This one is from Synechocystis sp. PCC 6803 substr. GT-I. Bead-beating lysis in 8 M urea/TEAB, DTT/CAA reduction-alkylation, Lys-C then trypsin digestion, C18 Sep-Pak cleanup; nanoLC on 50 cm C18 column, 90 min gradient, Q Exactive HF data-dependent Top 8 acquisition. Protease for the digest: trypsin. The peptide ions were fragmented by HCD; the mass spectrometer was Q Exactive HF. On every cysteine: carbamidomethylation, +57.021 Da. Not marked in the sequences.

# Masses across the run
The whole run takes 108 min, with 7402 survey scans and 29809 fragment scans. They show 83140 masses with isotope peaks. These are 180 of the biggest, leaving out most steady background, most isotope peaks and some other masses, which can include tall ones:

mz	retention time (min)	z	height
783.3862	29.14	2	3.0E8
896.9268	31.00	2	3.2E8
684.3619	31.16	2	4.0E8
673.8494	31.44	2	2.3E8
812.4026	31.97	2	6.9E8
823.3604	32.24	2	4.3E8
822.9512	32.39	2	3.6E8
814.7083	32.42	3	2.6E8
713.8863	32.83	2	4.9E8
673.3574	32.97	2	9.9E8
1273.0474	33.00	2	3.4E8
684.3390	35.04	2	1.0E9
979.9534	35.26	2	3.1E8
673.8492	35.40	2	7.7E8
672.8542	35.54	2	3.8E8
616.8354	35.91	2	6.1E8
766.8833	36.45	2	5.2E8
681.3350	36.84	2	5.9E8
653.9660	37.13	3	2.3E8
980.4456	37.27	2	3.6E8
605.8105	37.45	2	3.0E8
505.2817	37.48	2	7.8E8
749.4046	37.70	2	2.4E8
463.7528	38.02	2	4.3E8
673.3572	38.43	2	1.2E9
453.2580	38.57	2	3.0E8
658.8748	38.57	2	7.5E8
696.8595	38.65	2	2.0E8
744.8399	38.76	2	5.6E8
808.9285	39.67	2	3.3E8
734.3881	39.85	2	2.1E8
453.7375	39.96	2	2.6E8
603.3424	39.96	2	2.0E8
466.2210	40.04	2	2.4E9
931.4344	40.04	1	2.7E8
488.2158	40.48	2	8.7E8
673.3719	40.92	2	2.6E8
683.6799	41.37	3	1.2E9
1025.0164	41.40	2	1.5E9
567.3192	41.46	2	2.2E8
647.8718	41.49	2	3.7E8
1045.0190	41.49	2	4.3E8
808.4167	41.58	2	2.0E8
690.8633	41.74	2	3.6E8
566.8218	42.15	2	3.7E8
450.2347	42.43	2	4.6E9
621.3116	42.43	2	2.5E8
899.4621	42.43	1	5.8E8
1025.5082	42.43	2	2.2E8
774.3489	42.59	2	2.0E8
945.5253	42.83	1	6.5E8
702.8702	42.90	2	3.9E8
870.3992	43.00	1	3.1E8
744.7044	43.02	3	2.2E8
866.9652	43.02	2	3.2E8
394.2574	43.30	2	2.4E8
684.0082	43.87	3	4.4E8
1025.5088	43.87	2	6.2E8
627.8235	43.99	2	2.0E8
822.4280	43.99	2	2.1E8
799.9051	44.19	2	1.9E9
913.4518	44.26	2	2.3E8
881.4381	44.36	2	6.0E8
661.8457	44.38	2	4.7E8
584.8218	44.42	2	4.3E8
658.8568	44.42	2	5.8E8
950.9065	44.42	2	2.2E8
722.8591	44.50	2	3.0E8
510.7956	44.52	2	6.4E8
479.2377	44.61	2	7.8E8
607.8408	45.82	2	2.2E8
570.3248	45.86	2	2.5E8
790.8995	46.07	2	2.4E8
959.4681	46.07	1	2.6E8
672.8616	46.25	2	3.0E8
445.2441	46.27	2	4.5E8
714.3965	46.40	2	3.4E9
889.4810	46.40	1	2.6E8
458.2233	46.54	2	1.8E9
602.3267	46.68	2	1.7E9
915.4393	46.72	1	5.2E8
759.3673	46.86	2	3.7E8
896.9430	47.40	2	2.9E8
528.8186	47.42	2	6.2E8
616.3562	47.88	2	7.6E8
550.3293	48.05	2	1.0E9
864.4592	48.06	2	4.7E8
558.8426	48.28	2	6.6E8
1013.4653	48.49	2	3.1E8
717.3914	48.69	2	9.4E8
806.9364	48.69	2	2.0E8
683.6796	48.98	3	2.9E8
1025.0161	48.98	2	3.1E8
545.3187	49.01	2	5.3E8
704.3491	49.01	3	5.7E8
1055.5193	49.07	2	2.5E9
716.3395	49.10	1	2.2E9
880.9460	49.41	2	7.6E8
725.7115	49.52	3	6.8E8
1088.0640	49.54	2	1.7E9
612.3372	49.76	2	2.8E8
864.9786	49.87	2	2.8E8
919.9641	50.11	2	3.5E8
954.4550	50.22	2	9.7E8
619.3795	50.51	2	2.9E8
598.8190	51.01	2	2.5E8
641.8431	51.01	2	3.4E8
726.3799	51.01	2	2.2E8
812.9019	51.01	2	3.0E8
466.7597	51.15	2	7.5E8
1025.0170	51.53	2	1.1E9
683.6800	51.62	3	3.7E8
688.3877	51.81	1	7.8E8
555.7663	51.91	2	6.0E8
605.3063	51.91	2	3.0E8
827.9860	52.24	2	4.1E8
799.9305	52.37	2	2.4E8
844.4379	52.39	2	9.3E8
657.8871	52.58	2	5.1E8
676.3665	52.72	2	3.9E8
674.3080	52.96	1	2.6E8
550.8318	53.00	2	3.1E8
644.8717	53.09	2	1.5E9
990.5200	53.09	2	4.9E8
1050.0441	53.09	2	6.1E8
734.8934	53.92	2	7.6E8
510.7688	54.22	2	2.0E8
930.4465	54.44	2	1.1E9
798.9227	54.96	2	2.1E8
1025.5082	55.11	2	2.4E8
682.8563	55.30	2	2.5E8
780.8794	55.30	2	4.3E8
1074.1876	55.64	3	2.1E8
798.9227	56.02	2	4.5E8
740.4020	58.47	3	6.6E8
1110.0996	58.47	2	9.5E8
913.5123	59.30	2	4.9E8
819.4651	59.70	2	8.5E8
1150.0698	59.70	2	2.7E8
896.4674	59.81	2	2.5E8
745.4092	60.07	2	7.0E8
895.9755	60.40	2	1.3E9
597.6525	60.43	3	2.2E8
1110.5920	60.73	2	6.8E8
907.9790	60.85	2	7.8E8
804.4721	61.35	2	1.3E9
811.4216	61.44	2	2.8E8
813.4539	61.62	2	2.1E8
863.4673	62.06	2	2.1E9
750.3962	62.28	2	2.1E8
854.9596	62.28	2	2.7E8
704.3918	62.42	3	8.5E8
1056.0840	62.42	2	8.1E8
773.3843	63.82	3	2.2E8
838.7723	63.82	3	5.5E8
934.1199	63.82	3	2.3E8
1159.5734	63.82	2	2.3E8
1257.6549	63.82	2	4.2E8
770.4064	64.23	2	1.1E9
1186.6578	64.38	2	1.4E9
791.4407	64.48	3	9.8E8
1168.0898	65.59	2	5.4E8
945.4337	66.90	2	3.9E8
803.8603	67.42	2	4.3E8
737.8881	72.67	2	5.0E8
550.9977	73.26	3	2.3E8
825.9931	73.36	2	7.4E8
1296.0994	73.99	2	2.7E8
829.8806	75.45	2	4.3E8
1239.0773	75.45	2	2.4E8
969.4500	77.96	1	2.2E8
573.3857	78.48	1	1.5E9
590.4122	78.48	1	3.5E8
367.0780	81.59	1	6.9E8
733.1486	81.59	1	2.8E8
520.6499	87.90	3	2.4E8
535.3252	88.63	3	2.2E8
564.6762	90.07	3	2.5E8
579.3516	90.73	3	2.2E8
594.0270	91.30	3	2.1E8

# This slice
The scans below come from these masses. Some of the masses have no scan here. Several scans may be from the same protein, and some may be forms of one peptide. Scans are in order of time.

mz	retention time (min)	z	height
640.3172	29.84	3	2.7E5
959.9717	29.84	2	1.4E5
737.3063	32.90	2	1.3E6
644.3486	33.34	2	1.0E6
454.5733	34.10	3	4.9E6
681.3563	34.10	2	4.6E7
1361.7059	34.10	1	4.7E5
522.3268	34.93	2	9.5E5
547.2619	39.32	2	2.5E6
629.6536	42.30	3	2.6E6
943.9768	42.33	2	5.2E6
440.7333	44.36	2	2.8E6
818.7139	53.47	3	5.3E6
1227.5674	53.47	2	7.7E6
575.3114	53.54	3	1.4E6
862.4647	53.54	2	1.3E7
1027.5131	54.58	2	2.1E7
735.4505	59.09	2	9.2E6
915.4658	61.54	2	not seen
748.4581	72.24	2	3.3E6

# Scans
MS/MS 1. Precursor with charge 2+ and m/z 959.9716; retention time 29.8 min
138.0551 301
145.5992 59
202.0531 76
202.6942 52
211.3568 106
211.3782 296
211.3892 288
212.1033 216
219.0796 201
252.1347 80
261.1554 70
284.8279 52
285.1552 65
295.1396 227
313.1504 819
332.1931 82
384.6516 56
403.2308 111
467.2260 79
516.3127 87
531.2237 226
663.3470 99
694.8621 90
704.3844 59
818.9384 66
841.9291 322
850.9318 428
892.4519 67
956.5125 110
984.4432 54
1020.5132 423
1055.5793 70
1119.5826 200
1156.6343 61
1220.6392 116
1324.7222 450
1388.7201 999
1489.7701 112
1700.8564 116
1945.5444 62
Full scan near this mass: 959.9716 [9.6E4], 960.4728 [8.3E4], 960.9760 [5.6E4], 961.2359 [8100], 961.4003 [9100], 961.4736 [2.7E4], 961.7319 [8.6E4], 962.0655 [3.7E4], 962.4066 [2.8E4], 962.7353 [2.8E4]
What each peak is:
y2+ +NK	261.16
y3+ +A	332.19
y4+ +A	403.23
y5+ +I	516.31
y9+	892.45
y11+ +GA	1020.51
y12+ +V	1119.58
y13+ +T	1220.64
y15+ +PA	1388.72
y15++	694.86
y16+ +T	1489.77
y18+ +PN	1700.86
y18++	850.93
b2+ +AM[Oxidation]	219.08
b5+ +PNT	531.22
y11-CH4SO+	956.51
y12-CH4SO+	1055.58
y13-CH4SO+	1156.63
y15-CH4SO+	1324.72
y18-CH4SO++	818.94
y18-H2O++	841.93
b3-CH4SO+	252.13
b5-CH4SO+	467.23
int. PN	212.10
int. VGAG	285.16
int. PNT-H2O	295.14
int. PNT	313.15
Call: AM[Oxidation]PNTPATVGAGM[Oxidation]TAIAANK
Match confidence: high, 99%
Protein: Pyrroline-5-carboxylate reductase (proC, P74572)

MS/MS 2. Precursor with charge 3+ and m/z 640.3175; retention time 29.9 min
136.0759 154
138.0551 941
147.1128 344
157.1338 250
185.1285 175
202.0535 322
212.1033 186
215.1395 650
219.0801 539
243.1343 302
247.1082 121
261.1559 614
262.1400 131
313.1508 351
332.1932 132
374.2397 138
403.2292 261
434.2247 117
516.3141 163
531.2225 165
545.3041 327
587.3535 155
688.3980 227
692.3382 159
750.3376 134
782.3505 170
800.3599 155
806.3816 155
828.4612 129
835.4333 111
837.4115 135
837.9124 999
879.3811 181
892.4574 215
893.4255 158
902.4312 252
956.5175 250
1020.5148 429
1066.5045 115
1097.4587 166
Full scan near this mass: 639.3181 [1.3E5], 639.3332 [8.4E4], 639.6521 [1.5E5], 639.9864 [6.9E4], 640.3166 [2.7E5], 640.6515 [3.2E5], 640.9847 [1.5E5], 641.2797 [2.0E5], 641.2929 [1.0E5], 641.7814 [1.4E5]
Same neutral mass as scan 1, in a different charge state and at about the same time. Shared peaks include that scan's b2+, b5+, y2+, y3+, y4+, y5+, y9+ and y11+.
What each peak is:
y1+ +K	147.11
y2+ +N	261.16
y3+ +A	332.19
y4+ +A	403.23
y5+ +I	516.31
y6+ +A	587.35
y7+ +T	688.40
y8+ +M[Oxidation]	835.43
y9+ +G	892.46
y11+ +GA	1020.51
b2+ +AM[Oxidation]	219.08
b5+ +PNT	531.22
b8+ +PAT	800.36
y9-CH4SO+	828.46
y11-CH4SO+	956.52
b8-H2O+	782.35
b12-H2O+	1066.50
int. PNT	313.15
Call: AM[Oxidation]PNTPATVGAGM[Oxidation]TAIAANK
Match confidence: high, 99%
Protein: Pyrroline-5-carboxylate reductase (proC, P74572)

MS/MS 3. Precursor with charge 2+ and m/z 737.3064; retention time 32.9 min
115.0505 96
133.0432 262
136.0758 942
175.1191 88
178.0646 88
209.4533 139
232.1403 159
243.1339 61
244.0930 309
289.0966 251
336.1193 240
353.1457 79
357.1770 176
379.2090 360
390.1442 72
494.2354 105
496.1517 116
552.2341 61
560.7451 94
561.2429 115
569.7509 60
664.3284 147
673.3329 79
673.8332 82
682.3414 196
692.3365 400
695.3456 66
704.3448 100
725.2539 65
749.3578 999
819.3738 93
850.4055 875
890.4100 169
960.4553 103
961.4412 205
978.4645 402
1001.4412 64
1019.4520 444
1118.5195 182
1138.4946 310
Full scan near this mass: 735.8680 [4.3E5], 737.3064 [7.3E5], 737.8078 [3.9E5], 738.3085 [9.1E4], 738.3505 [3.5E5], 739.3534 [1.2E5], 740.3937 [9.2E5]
What each peak is:
y1+ +R	175.12
y2+ +G	232.14
y3+ +F	379.21
y4+ +D	494.24
y6+ +PT	692.34
y7+ +G	749.36
y8+ +T	850.41
y9+ +Q	978.46
y10+ +C	1138.49
y10++	569.75
b3+ +N[Deamidated]GY	336.12
b4+ +C	496.15
b6+ +QT	725.25
y9-H2O+	960.46
y9-NH3+	961.44
y10-H2O++	560.75
y10-NH3++	561.24
int. CQ	289.10
int. TGPT	357.18
int. CQT	390.14
imm C(cam)	133.04
imm Y	136.08
Call: N[Deamidated]GYCQTGPTDFGR
Match confidence: high, 98%
Protein: Slr1628 protein (slr1628, P74345)

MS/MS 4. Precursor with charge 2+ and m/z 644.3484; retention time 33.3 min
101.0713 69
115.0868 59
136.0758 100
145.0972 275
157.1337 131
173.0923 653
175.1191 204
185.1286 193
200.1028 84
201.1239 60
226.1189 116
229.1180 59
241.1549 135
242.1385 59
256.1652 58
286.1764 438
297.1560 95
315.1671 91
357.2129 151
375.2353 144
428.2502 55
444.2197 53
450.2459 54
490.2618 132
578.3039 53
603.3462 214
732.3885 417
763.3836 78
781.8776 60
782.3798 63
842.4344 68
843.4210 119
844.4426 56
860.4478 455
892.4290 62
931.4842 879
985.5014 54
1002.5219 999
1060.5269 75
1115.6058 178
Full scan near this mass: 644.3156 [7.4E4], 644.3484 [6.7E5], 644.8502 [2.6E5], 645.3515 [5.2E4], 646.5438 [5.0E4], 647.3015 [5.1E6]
What each peak is:
y1+ +R	175.12
y3+ +TV	375.24
y4+ +D	490.26
y5+ +I	603.35
y6+ +E	732.39
y7+ +Q	860.45
y8+ +A	931.48
y9+ +A	1002.52
y10+ +I	1115.61
b2+ +TA	173.09
b3+ +I	286.18
b4+ +A	357.21
b5+ +A	428.25
y7-H2O+	842.43
y7-NH3+	843.42
y9-NH3+	985.50
a2+	145.10
int. AI-CO	157.13
int. AI	185.13
int. AQ	200.10
int. TV	201.12
int. ID	229.12
int. AIA	256.17
imm Q	101.07
Call: TAIAAQEIDTVR
Match confidence: high, 99%
Protein: Circadian input-output histidine kinase CikA (sll5060, Q6ZES0)

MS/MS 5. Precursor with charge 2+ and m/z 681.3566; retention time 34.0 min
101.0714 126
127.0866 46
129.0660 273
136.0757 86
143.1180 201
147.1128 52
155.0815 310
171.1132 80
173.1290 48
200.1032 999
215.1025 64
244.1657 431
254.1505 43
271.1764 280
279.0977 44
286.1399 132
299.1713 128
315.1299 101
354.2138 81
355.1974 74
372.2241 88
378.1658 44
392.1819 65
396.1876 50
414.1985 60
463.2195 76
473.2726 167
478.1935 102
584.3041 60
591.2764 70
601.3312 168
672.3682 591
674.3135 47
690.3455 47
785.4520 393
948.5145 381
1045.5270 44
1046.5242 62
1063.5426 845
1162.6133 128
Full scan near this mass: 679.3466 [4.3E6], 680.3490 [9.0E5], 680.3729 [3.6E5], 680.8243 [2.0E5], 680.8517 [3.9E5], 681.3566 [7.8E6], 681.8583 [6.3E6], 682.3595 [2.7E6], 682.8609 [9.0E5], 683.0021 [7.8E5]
What each peak is:
y1+ +K	147.11
y2+ +P	244.17
y3+ +Q	372.22
y4+ +T	473.27
y5+ +Q	601.33
y6+ +A	672.37
y7+ +L	785.45
y8+ +Y	948.51
y9+ +D	1063.54
y10+ +V	1162.61
b2+ +GA	129.07
b3+ +A	200.10
b4+ +V	299.17
b5+ +D	414.20
b7+ +YL	690.35
y3-H2O+	354.21
y3-NH3+	355.20
y5-NH3+	584.30
y9-H2O+	1045.53
y9-NH3+	1046.52
b5-H2O+	396.19
a2+	101.07
a4+	271.18
int. AV-CO	143.12
int. AV	171.11
int. VD	215.10
int. DY	279.10
int. AVD	286.14
int. VDY	378.17
int. DYL	392.18
int. DYLA	463.22
imm Y	136.08
Call: GAAVDYLAQTQPK
Match confidence: high, 99%
Protein: Probable 2-phosphosulfolactate phosphatase (comB, P73849)

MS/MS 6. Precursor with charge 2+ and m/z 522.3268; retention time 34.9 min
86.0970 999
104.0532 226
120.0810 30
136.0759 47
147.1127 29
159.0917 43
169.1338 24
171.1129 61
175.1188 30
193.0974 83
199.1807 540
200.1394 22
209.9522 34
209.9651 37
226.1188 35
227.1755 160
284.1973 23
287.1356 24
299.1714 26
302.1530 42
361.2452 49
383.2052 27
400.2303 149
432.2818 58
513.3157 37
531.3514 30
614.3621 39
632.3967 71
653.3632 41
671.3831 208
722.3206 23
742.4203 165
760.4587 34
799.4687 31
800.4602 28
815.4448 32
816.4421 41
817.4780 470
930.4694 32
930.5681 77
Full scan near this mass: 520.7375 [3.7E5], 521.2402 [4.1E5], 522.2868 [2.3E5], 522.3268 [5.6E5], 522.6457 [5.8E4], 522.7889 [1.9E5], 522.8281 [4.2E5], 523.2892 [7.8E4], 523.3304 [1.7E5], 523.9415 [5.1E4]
What each peak is:
y1+ +K	147.11
y3+ +TL	361.25
y4+ +A	432.28
y5+ +V	531.35
y6+ +T	632.40
y7+ +Q	760.46
y8+ +G	817.48
y9+ +L	930.57
b2+ +IL	227.18
b3+ +G	284.20
y8-H2O+	799.47
a2+	199.18
int. GQT	287.14
int. LGQ	299.17
imm L/I	86.10
Call: ILGQTVATLK
Match confidence: high, 99%
Protein: Probable RNA polymerase sigma-C factor (sigC, Q59996)
Probably co-isolated: LGMAGTIPGAR (2+, m/z 522.29): b2+ 171.11, y1+ 175.12, b3+ 302.15, y4+ 400.23, y5+ 513.32, y6+ 614.36, y7+ 671.38, y8+ 742.42

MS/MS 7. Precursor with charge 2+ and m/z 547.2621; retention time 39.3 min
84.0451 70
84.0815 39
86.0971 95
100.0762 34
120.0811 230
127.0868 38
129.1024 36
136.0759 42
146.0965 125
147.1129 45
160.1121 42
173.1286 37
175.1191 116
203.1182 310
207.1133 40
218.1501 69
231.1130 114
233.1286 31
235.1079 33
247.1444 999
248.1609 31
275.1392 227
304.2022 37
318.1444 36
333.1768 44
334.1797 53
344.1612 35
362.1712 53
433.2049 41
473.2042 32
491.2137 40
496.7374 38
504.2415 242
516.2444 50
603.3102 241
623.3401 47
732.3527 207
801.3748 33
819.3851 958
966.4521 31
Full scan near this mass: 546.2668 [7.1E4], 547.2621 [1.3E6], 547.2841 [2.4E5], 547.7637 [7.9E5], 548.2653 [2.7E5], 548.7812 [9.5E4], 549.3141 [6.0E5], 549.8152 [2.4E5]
What each peak is:
y1+ +R	175.12
y3+ +EE	433.20
y4+ +A	504.24
y5+ +V	603.31
y6+ +E	732.35
y7+ +S	819.39
y8+ +F	966.45
b2+ +[Delta:H(2)C(2)]-TF	275.14
b3+ +S	362.17
b4+ +E	491.21
y7-H2O+	801.37
b3-H2O+	344.16
b4-H2O+	473.20
a1+	100.08
a2+	247.14
a3+	334.18
int. FS-CO	207.11
int. FS	235.11
imm E-H2O	84.05
imm F	120.08
Call: [Delta:H(2)C(2)]-TFSEVAEER
Match confidence: medium, 80%
Could also be: anything else (very low, 20%)
Protein: Small ribosomal subunit protein uS5 (rpsE, P73304), if the peptide is right

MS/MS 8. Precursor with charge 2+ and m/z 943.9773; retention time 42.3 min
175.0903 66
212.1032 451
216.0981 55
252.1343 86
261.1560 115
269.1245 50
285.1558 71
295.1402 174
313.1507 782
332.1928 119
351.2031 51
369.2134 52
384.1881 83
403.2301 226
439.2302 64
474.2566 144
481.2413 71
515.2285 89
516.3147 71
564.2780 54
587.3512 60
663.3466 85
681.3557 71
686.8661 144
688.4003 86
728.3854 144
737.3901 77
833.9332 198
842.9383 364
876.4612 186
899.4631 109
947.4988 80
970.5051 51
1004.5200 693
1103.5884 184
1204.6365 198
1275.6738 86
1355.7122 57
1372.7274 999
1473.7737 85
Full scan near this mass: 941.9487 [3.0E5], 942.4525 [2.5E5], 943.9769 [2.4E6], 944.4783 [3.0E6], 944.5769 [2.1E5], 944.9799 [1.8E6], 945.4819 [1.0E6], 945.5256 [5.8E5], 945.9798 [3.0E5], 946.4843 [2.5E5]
Relative to scan 1, this peptide measures about 31.99 Da lighter. Recurring here: scan 1's y2+, y3+, y4+ and y5+.
What each peak is:
y2+ +NK	261.16
y3+ +A	332.19
y4+ +A	403.23
y5+ +I	516.31
y6+ +A	587.35
y7+ +T	688.40
y9+ +GM	876.46
y10+ +A	947.50
y10++	474.26
y11+ +G	1004.52
y12+ +V	1103.59
y13+ +T	1204.64
y14+ +A	1275.67
y15+ +P	1372.73
y15++	686.87
y16+ +T	1473.77
y16++	737.39
y18++ +PN	842.94
b5+	515.23
y16-H2O++	728.39
y18-H2O++	833.93
a2+	175.09
int. PN	212.10
int. NT	216.10
int. VGAG	285.16
int. PNT-H2O	295.14
int. PNT	313.15
int. PATV	369.21
int. NTPA	384.19
int. PNTPA	481.24
Call: AMPNTPATVGAGMTAIAANK
Match confidence: high, 99%
Protein: Pyrroline-5-carboxylate reductase (proC, P74572)

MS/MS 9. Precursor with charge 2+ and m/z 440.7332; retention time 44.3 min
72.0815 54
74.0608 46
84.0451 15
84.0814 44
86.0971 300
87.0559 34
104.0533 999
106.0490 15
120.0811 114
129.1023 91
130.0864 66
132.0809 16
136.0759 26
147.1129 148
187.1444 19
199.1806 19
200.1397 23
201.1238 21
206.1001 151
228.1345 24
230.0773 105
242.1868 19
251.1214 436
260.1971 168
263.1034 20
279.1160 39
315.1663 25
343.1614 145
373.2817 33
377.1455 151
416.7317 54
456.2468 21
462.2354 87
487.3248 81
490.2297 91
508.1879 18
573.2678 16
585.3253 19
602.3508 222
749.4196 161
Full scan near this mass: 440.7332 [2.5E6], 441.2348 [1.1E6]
What each peak is:
y1+ +K	147.11
y2+ +L	260.20
y3+ +I	373.28
y4+ +N	487.32
y5+ +N[Deamidated]	602.35
y6+ +F	749.42
b2+ +MF	279.12
b4+ +N[Deamidated]N	508.19
y1-H2O+	129.10
y1-NH3+	130.09
y2-H2O+	242.19
y5-NH3+	585.33
a2+	251.12
int. NI-CO	200.14
int. NI	228.13
int. N[Deamidated]N	230.08
int. FN[Deamidated]	263.10
int. N[Deamidated]NI	343.16
int. FN[Deamidated]N	377.15
int. N[Deamidated]NIL	456.25
int. FN[Deamidated]NI	490.23
imm K-NH3	84.08
imm L/I	86.10
imm N	87.06
imm M	104.05
imm F	120.08
Call: MFN[Deamidated]NILK
Match confidence: fairly high, 95%
Protein: NAD(P)H-quinone oxidoreductase subunit I (ndhI, P26525)

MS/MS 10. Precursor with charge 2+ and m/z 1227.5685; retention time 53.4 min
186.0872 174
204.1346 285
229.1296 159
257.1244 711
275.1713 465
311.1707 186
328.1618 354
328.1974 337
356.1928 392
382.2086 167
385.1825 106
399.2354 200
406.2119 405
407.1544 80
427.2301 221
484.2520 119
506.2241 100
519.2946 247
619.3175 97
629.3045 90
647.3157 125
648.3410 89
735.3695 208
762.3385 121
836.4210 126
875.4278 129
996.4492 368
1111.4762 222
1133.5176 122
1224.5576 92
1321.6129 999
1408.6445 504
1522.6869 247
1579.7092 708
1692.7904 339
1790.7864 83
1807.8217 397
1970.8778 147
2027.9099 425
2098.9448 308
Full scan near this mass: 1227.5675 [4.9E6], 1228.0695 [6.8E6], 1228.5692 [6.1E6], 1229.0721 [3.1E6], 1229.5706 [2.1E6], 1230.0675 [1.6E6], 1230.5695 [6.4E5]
What each peak is:
y2+ +GK	204.13
y3+ +A	275.17
y4+ +M	406.21
y5+ +L	519.29
y6+ +E	648.34
y7+ +S	735.37
y8+ +T	836.42
y9+ +C	996.45
y10+ +D	1111.48
y11+ +L	1224.56
y12+ +P	1321.61
y13+ +S	1408.64
y14+ +N	1522.69
y15+ +G	1579.71
y16+ +L	1692.79
y17+ +D	1807.82
y18+ +Y	1970.88
y19+ +G	2027.91
y20+ +A	2098.94
b3+ +GGA	186.09
b4+ +A	257.12
b5+ +V	356.19
b6+ +A	427.23
b7+ +G	484.25
b8+ +Y	647.32
b9+ +D	762.34
b10+ +L	875.43
b13+ +GNS	1133.52
y17-NH3+	1790.79
b8-H2O+	629.30
a4+	229.13
a5+	328.20
a6+	399.24
a8+	619.32
int. AGYD	407.15
Call: GGAAVAGYDLGNSPLDCTSELMAGK
Match confidence: high, 99%
Protein: Probable 2-phosphosulfolactate phosphatase (comB, P73849)

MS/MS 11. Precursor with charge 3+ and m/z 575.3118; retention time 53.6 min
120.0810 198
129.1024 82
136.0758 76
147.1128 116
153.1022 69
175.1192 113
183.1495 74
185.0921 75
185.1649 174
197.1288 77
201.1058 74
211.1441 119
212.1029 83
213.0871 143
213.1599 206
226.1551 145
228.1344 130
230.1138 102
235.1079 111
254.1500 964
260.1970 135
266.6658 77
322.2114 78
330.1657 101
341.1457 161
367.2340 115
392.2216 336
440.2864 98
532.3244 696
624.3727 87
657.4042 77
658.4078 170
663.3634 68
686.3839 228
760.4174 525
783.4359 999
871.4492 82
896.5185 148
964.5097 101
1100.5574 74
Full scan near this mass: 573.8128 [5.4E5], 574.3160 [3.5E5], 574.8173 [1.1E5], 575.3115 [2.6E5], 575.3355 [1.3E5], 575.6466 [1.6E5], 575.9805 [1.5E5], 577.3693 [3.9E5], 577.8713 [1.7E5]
What each peak is:
y1+ +R	175.12
y4+ +PLF	532.32
y4++	266.67
y5+ +M	663.36
y6+ +P	760.42
y9+ +PDQ	1100.56
b2+ +IV	213.16
b4+ +IN	440.29
b6+ +PS	624.37
b9+ +PDQ	964.51
y7-NH3+	871.45
a2+	185.16
int. PDQ	341.15
imm F	120.08
Call: IVINPSPDQPMPLFR
Match confidence: high, 99%
Protein: Slr0431 protein (slr0431, Q55113)

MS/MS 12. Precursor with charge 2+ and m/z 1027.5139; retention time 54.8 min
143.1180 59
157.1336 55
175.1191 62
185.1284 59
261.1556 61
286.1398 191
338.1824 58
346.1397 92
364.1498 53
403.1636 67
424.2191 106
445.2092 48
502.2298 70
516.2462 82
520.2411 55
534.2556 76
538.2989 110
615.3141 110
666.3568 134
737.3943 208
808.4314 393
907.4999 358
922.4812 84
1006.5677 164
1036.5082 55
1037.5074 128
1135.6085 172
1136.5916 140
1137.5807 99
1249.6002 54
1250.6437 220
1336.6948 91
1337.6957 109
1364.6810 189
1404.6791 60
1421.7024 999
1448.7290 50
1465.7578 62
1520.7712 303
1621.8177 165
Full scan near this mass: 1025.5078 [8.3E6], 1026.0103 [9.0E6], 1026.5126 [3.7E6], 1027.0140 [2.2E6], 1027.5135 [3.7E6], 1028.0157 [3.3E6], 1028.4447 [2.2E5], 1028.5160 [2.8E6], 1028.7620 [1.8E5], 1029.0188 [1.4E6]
What each peak is:
y1+ +R	175.12
y2+ +Y	338.18
y4+ +SL	538.30
y5+ +Q	666.36
y6+ +A	737.39
y7+ +A	808.43
y8+ +V	907.50
y9+ +V	1006.57
y10+ +E	1135.61
y11+ +D	1250.64
y12+ +N	1364.68
y13+ +G	1421.70
y14+ +V	1520.77
y15+ +T	1621.82
b3+ +GID	286.14
b5+ +FT	534.26
y13-NH3+	1404.68
b5-H2O+	516.25
b6-H2O+	615.31
a2+	143.12
int. DFT-H2O	346.14
int. DFT	364.15
Call: GIDFTVGNDEVVAAQSLYR
Match confidence: high, 99%
Protein: Probable 2-phosphosulfolactate phosphatase (comB, P73849)

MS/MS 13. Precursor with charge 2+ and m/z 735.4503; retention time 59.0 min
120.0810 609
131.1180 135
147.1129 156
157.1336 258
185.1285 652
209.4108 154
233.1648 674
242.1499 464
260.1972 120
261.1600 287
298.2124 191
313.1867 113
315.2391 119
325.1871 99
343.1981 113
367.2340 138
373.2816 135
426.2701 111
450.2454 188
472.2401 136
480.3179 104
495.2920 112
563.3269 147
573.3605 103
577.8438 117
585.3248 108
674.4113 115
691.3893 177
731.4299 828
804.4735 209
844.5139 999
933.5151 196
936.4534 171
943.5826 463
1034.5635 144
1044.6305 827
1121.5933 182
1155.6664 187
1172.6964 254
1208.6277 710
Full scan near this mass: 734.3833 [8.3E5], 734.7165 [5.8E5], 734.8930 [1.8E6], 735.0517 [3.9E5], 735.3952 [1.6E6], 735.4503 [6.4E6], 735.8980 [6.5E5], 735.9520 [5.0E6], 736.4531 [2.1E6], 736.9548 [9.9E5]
What each peak is:
y1+ +K	147.11
y2+ +I	260.20
y3+ +L	373.28
y5+ +AE	573.36
y6+ +T	674.41
y7+ +G	731.43
y8+ +L	844.51
y9+ +V	943.58
y10+ +T	1044.63
y11+ +Q	1172.70
b2+ +LA	185.13
b3+ +L	298.21
b4+ +Q	426.27
y11-NH3+	1155.67
y11-H2O++	577.84
a2+	157.13
int. LQ	242.15
int. ALQ	313.19
int. LQT-H2O	325.19
int. LQT	343.20
Call: LALQTVLGTAELIK
Match confidence: high, 99%
Protein: Pyrroline-5-carboxylate reductase (proC, P74572)
Probably co-isolated: FLSSTELQIAFGR (2+, m/z 734.89): b2+ 261.16, y4+ 450.25, y5+ 563.33, y6+ 691.39, y7+ 804.47, y8+ 933.52, y9+ 1034.56, y10+ 1121.59, y11+ 1208.63

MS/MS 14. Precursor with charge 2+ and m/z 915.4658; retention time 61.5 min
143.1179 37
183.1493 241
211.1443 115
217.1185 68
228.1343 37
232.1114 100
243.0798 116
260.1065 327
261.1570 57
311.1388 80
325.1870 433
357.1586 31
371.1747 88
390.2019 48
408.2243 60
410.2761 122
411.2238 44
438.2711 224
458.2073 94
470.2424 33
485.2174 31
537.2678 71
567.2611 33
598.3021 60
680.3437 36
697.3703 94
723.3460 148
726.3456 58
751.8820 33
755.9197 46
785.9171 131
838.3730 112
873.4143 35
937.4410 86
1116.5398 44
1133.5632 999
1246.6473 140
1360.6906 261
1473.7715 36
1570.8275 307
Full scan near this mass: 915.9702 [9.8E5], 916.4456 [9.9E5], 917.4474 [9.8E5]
What each peak is:
y2+ +NK	261.16
y3+ +F	408.22
y4+ +E	537.27
y5+ +W	723.35
y6+ +D	838.37
y7+ +V	937.44
y9+ +PV	1133.56
y10+ +L	1246.65
y11+ +N	1360.69
y12+ +I	1473.77
y13+ +P	1570.83
y13++	785.92
b2+ +VC	260.11
b3+ +P	357.16
b4+ +I	470.24
b6+ +NL	697.37
y9-NH3+	1116.54
b5-NH3+	567.26
b6-NH3+	680.34
a2+	232.11
int. PI-CO	183.15
int. PI	211.14
int. IN	228.13
int. PIN	325.19
int. CPI	371.17
int. PVVD	411.22
int. PINL	438.27
int. CPIN	485.22
int. PVVDWE	726.35
Call: VCPINLPVVDWEFNK
Match confidence: high, 99%
Protein: NAD(P)H-quinone oxidoreductase subunit I (ndhI, P26525)

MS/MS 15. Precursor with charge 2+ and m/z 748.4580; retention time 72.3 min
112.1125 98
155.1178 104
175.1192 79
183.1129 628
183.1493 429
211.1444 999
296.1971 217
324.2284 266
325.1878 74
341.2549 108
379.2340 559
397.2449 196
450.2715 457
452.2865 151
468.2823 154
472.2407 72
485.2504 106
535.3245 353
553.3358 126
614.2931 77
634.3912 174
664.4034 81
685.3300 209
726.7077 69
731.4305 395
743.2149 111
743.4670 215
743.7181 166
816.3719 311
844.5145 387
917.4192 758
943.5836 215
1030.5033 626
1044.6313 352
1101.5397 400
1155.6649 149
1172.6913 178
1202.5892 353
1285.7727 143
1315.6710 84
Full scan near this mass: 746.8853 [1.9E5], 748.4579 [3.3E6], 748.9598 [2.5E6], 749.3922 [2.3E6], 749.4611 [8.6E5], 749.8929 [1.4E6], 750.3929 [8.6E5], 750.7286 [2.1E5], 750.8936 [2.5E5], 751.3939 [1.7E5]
What each peak is:
y7+	731.43
y8+ +L	844.51
y9+ +V	943.58
y10+ +T	1044.63
y11+ +Q	1172.69
y12+ +L	1285.77
b2+ +[Delta:H(2)C(2)]-LA	211.14
b3+ +L	324.23
b4+ +Q	452.29
b5+ +T	553.34
y11-NH3+	1155.66
b5-H2O+	535.32
b6-H2O+	634.39
a1+	112.11
a2+	183.15
Call: [Delta:H(2)C(2)]-LALQTVLGTAELIK
Match confidence: very low, 35%
Could also be: anything else (medium, 65%)
Protein: Pyrroline-5-carboxylate reductase (proC, P74572), if the peptide is right

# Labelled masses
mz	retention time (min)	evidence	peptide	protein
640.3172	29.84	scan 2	AM[Oxidation]PNTPATVGAGM[Oxidation]TAIAANK	proC
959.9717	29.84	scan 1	AM[Oxidation]PNTPATVGAGM[Oxidation]TAIAANK	proC
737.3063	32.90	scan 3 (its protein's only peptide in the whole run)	N[Deamidated]GYCQTGPTDFGR	Slr1628 protein (P74345) (rests on one peptide)
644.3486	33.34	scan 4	TAIAAQEIDTVR	Circadian input-output histidine kinase CikA (Q6ZES0)
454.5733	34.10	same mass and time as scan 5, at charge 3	GAAVDYLAQTQPK	comB
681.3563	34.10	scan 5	GAAVDYLAQTQPK	comB
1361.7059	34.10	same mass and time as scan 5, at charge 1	GAAVDYLAQTQPK	comB
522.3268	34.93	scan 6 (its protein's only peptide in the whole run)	ILGQTVATLK	sigC (rests on one peptide)
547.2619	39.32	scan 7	[Delta:H(2)C(2)]-TFSEVAEER (uncertain)	rpsE, if the peptide is right
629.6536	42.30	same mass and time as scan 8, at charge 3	AMPNTPATVGAGMTAIAANK	proC
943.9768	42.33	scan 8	AMPNTPATVGAGMTAIAANK	proC
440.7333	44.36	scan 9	MFN[Deamidated]NILK	ndhI
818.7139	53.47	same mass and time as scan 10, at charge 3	GGAAVAGYDLGNSPLDCTSELMAGK	comB
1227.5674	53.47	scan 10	GGAAVAGYDLGNSPLDCTSELMAGK	comB
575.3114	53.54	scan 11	IVINPSPDQPMPLFR	Slr0431 protein (Q55113)
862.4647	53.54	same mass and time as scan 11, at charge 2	IVINPSPDQPMPLFR	Slr0431 protein (Q55113)
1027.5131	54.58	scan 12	GIDFTVGNDEVVAAQSLYR	comB
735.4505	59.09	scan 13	LALQTVLGTAELIK	proC
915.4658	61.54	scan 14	VCPINLPVVDWEFNK	ndhI
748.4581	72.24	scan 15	[Delta:H(2)C(2)]-LALQTVLGTAELIK (only a guess)	proC, if the peptide is right

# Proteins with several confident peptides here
- Scans 1, 2, 8 and 13: 2 peptides of Pyrroline-5-carboxylate reductase (proC, P74572). These scans cover residues 116-135 and 201-214 of its 267 residues. Scan 15 may belong here too.
- Scans 5, 10 and 12: 3 peptides of Probable 2-phosphosulfolactate phosphatase (comB, P73849). These scans cover residues 72-96, 127-139 and 171-189 of its 241 residues.
- Scans 9 and 14: 2 peptides of NAD(P)H-quinone oxidoreductase subunit I (ndhI, P26525). These scans cover residues 1-7 and 74-88 of its 193 residues.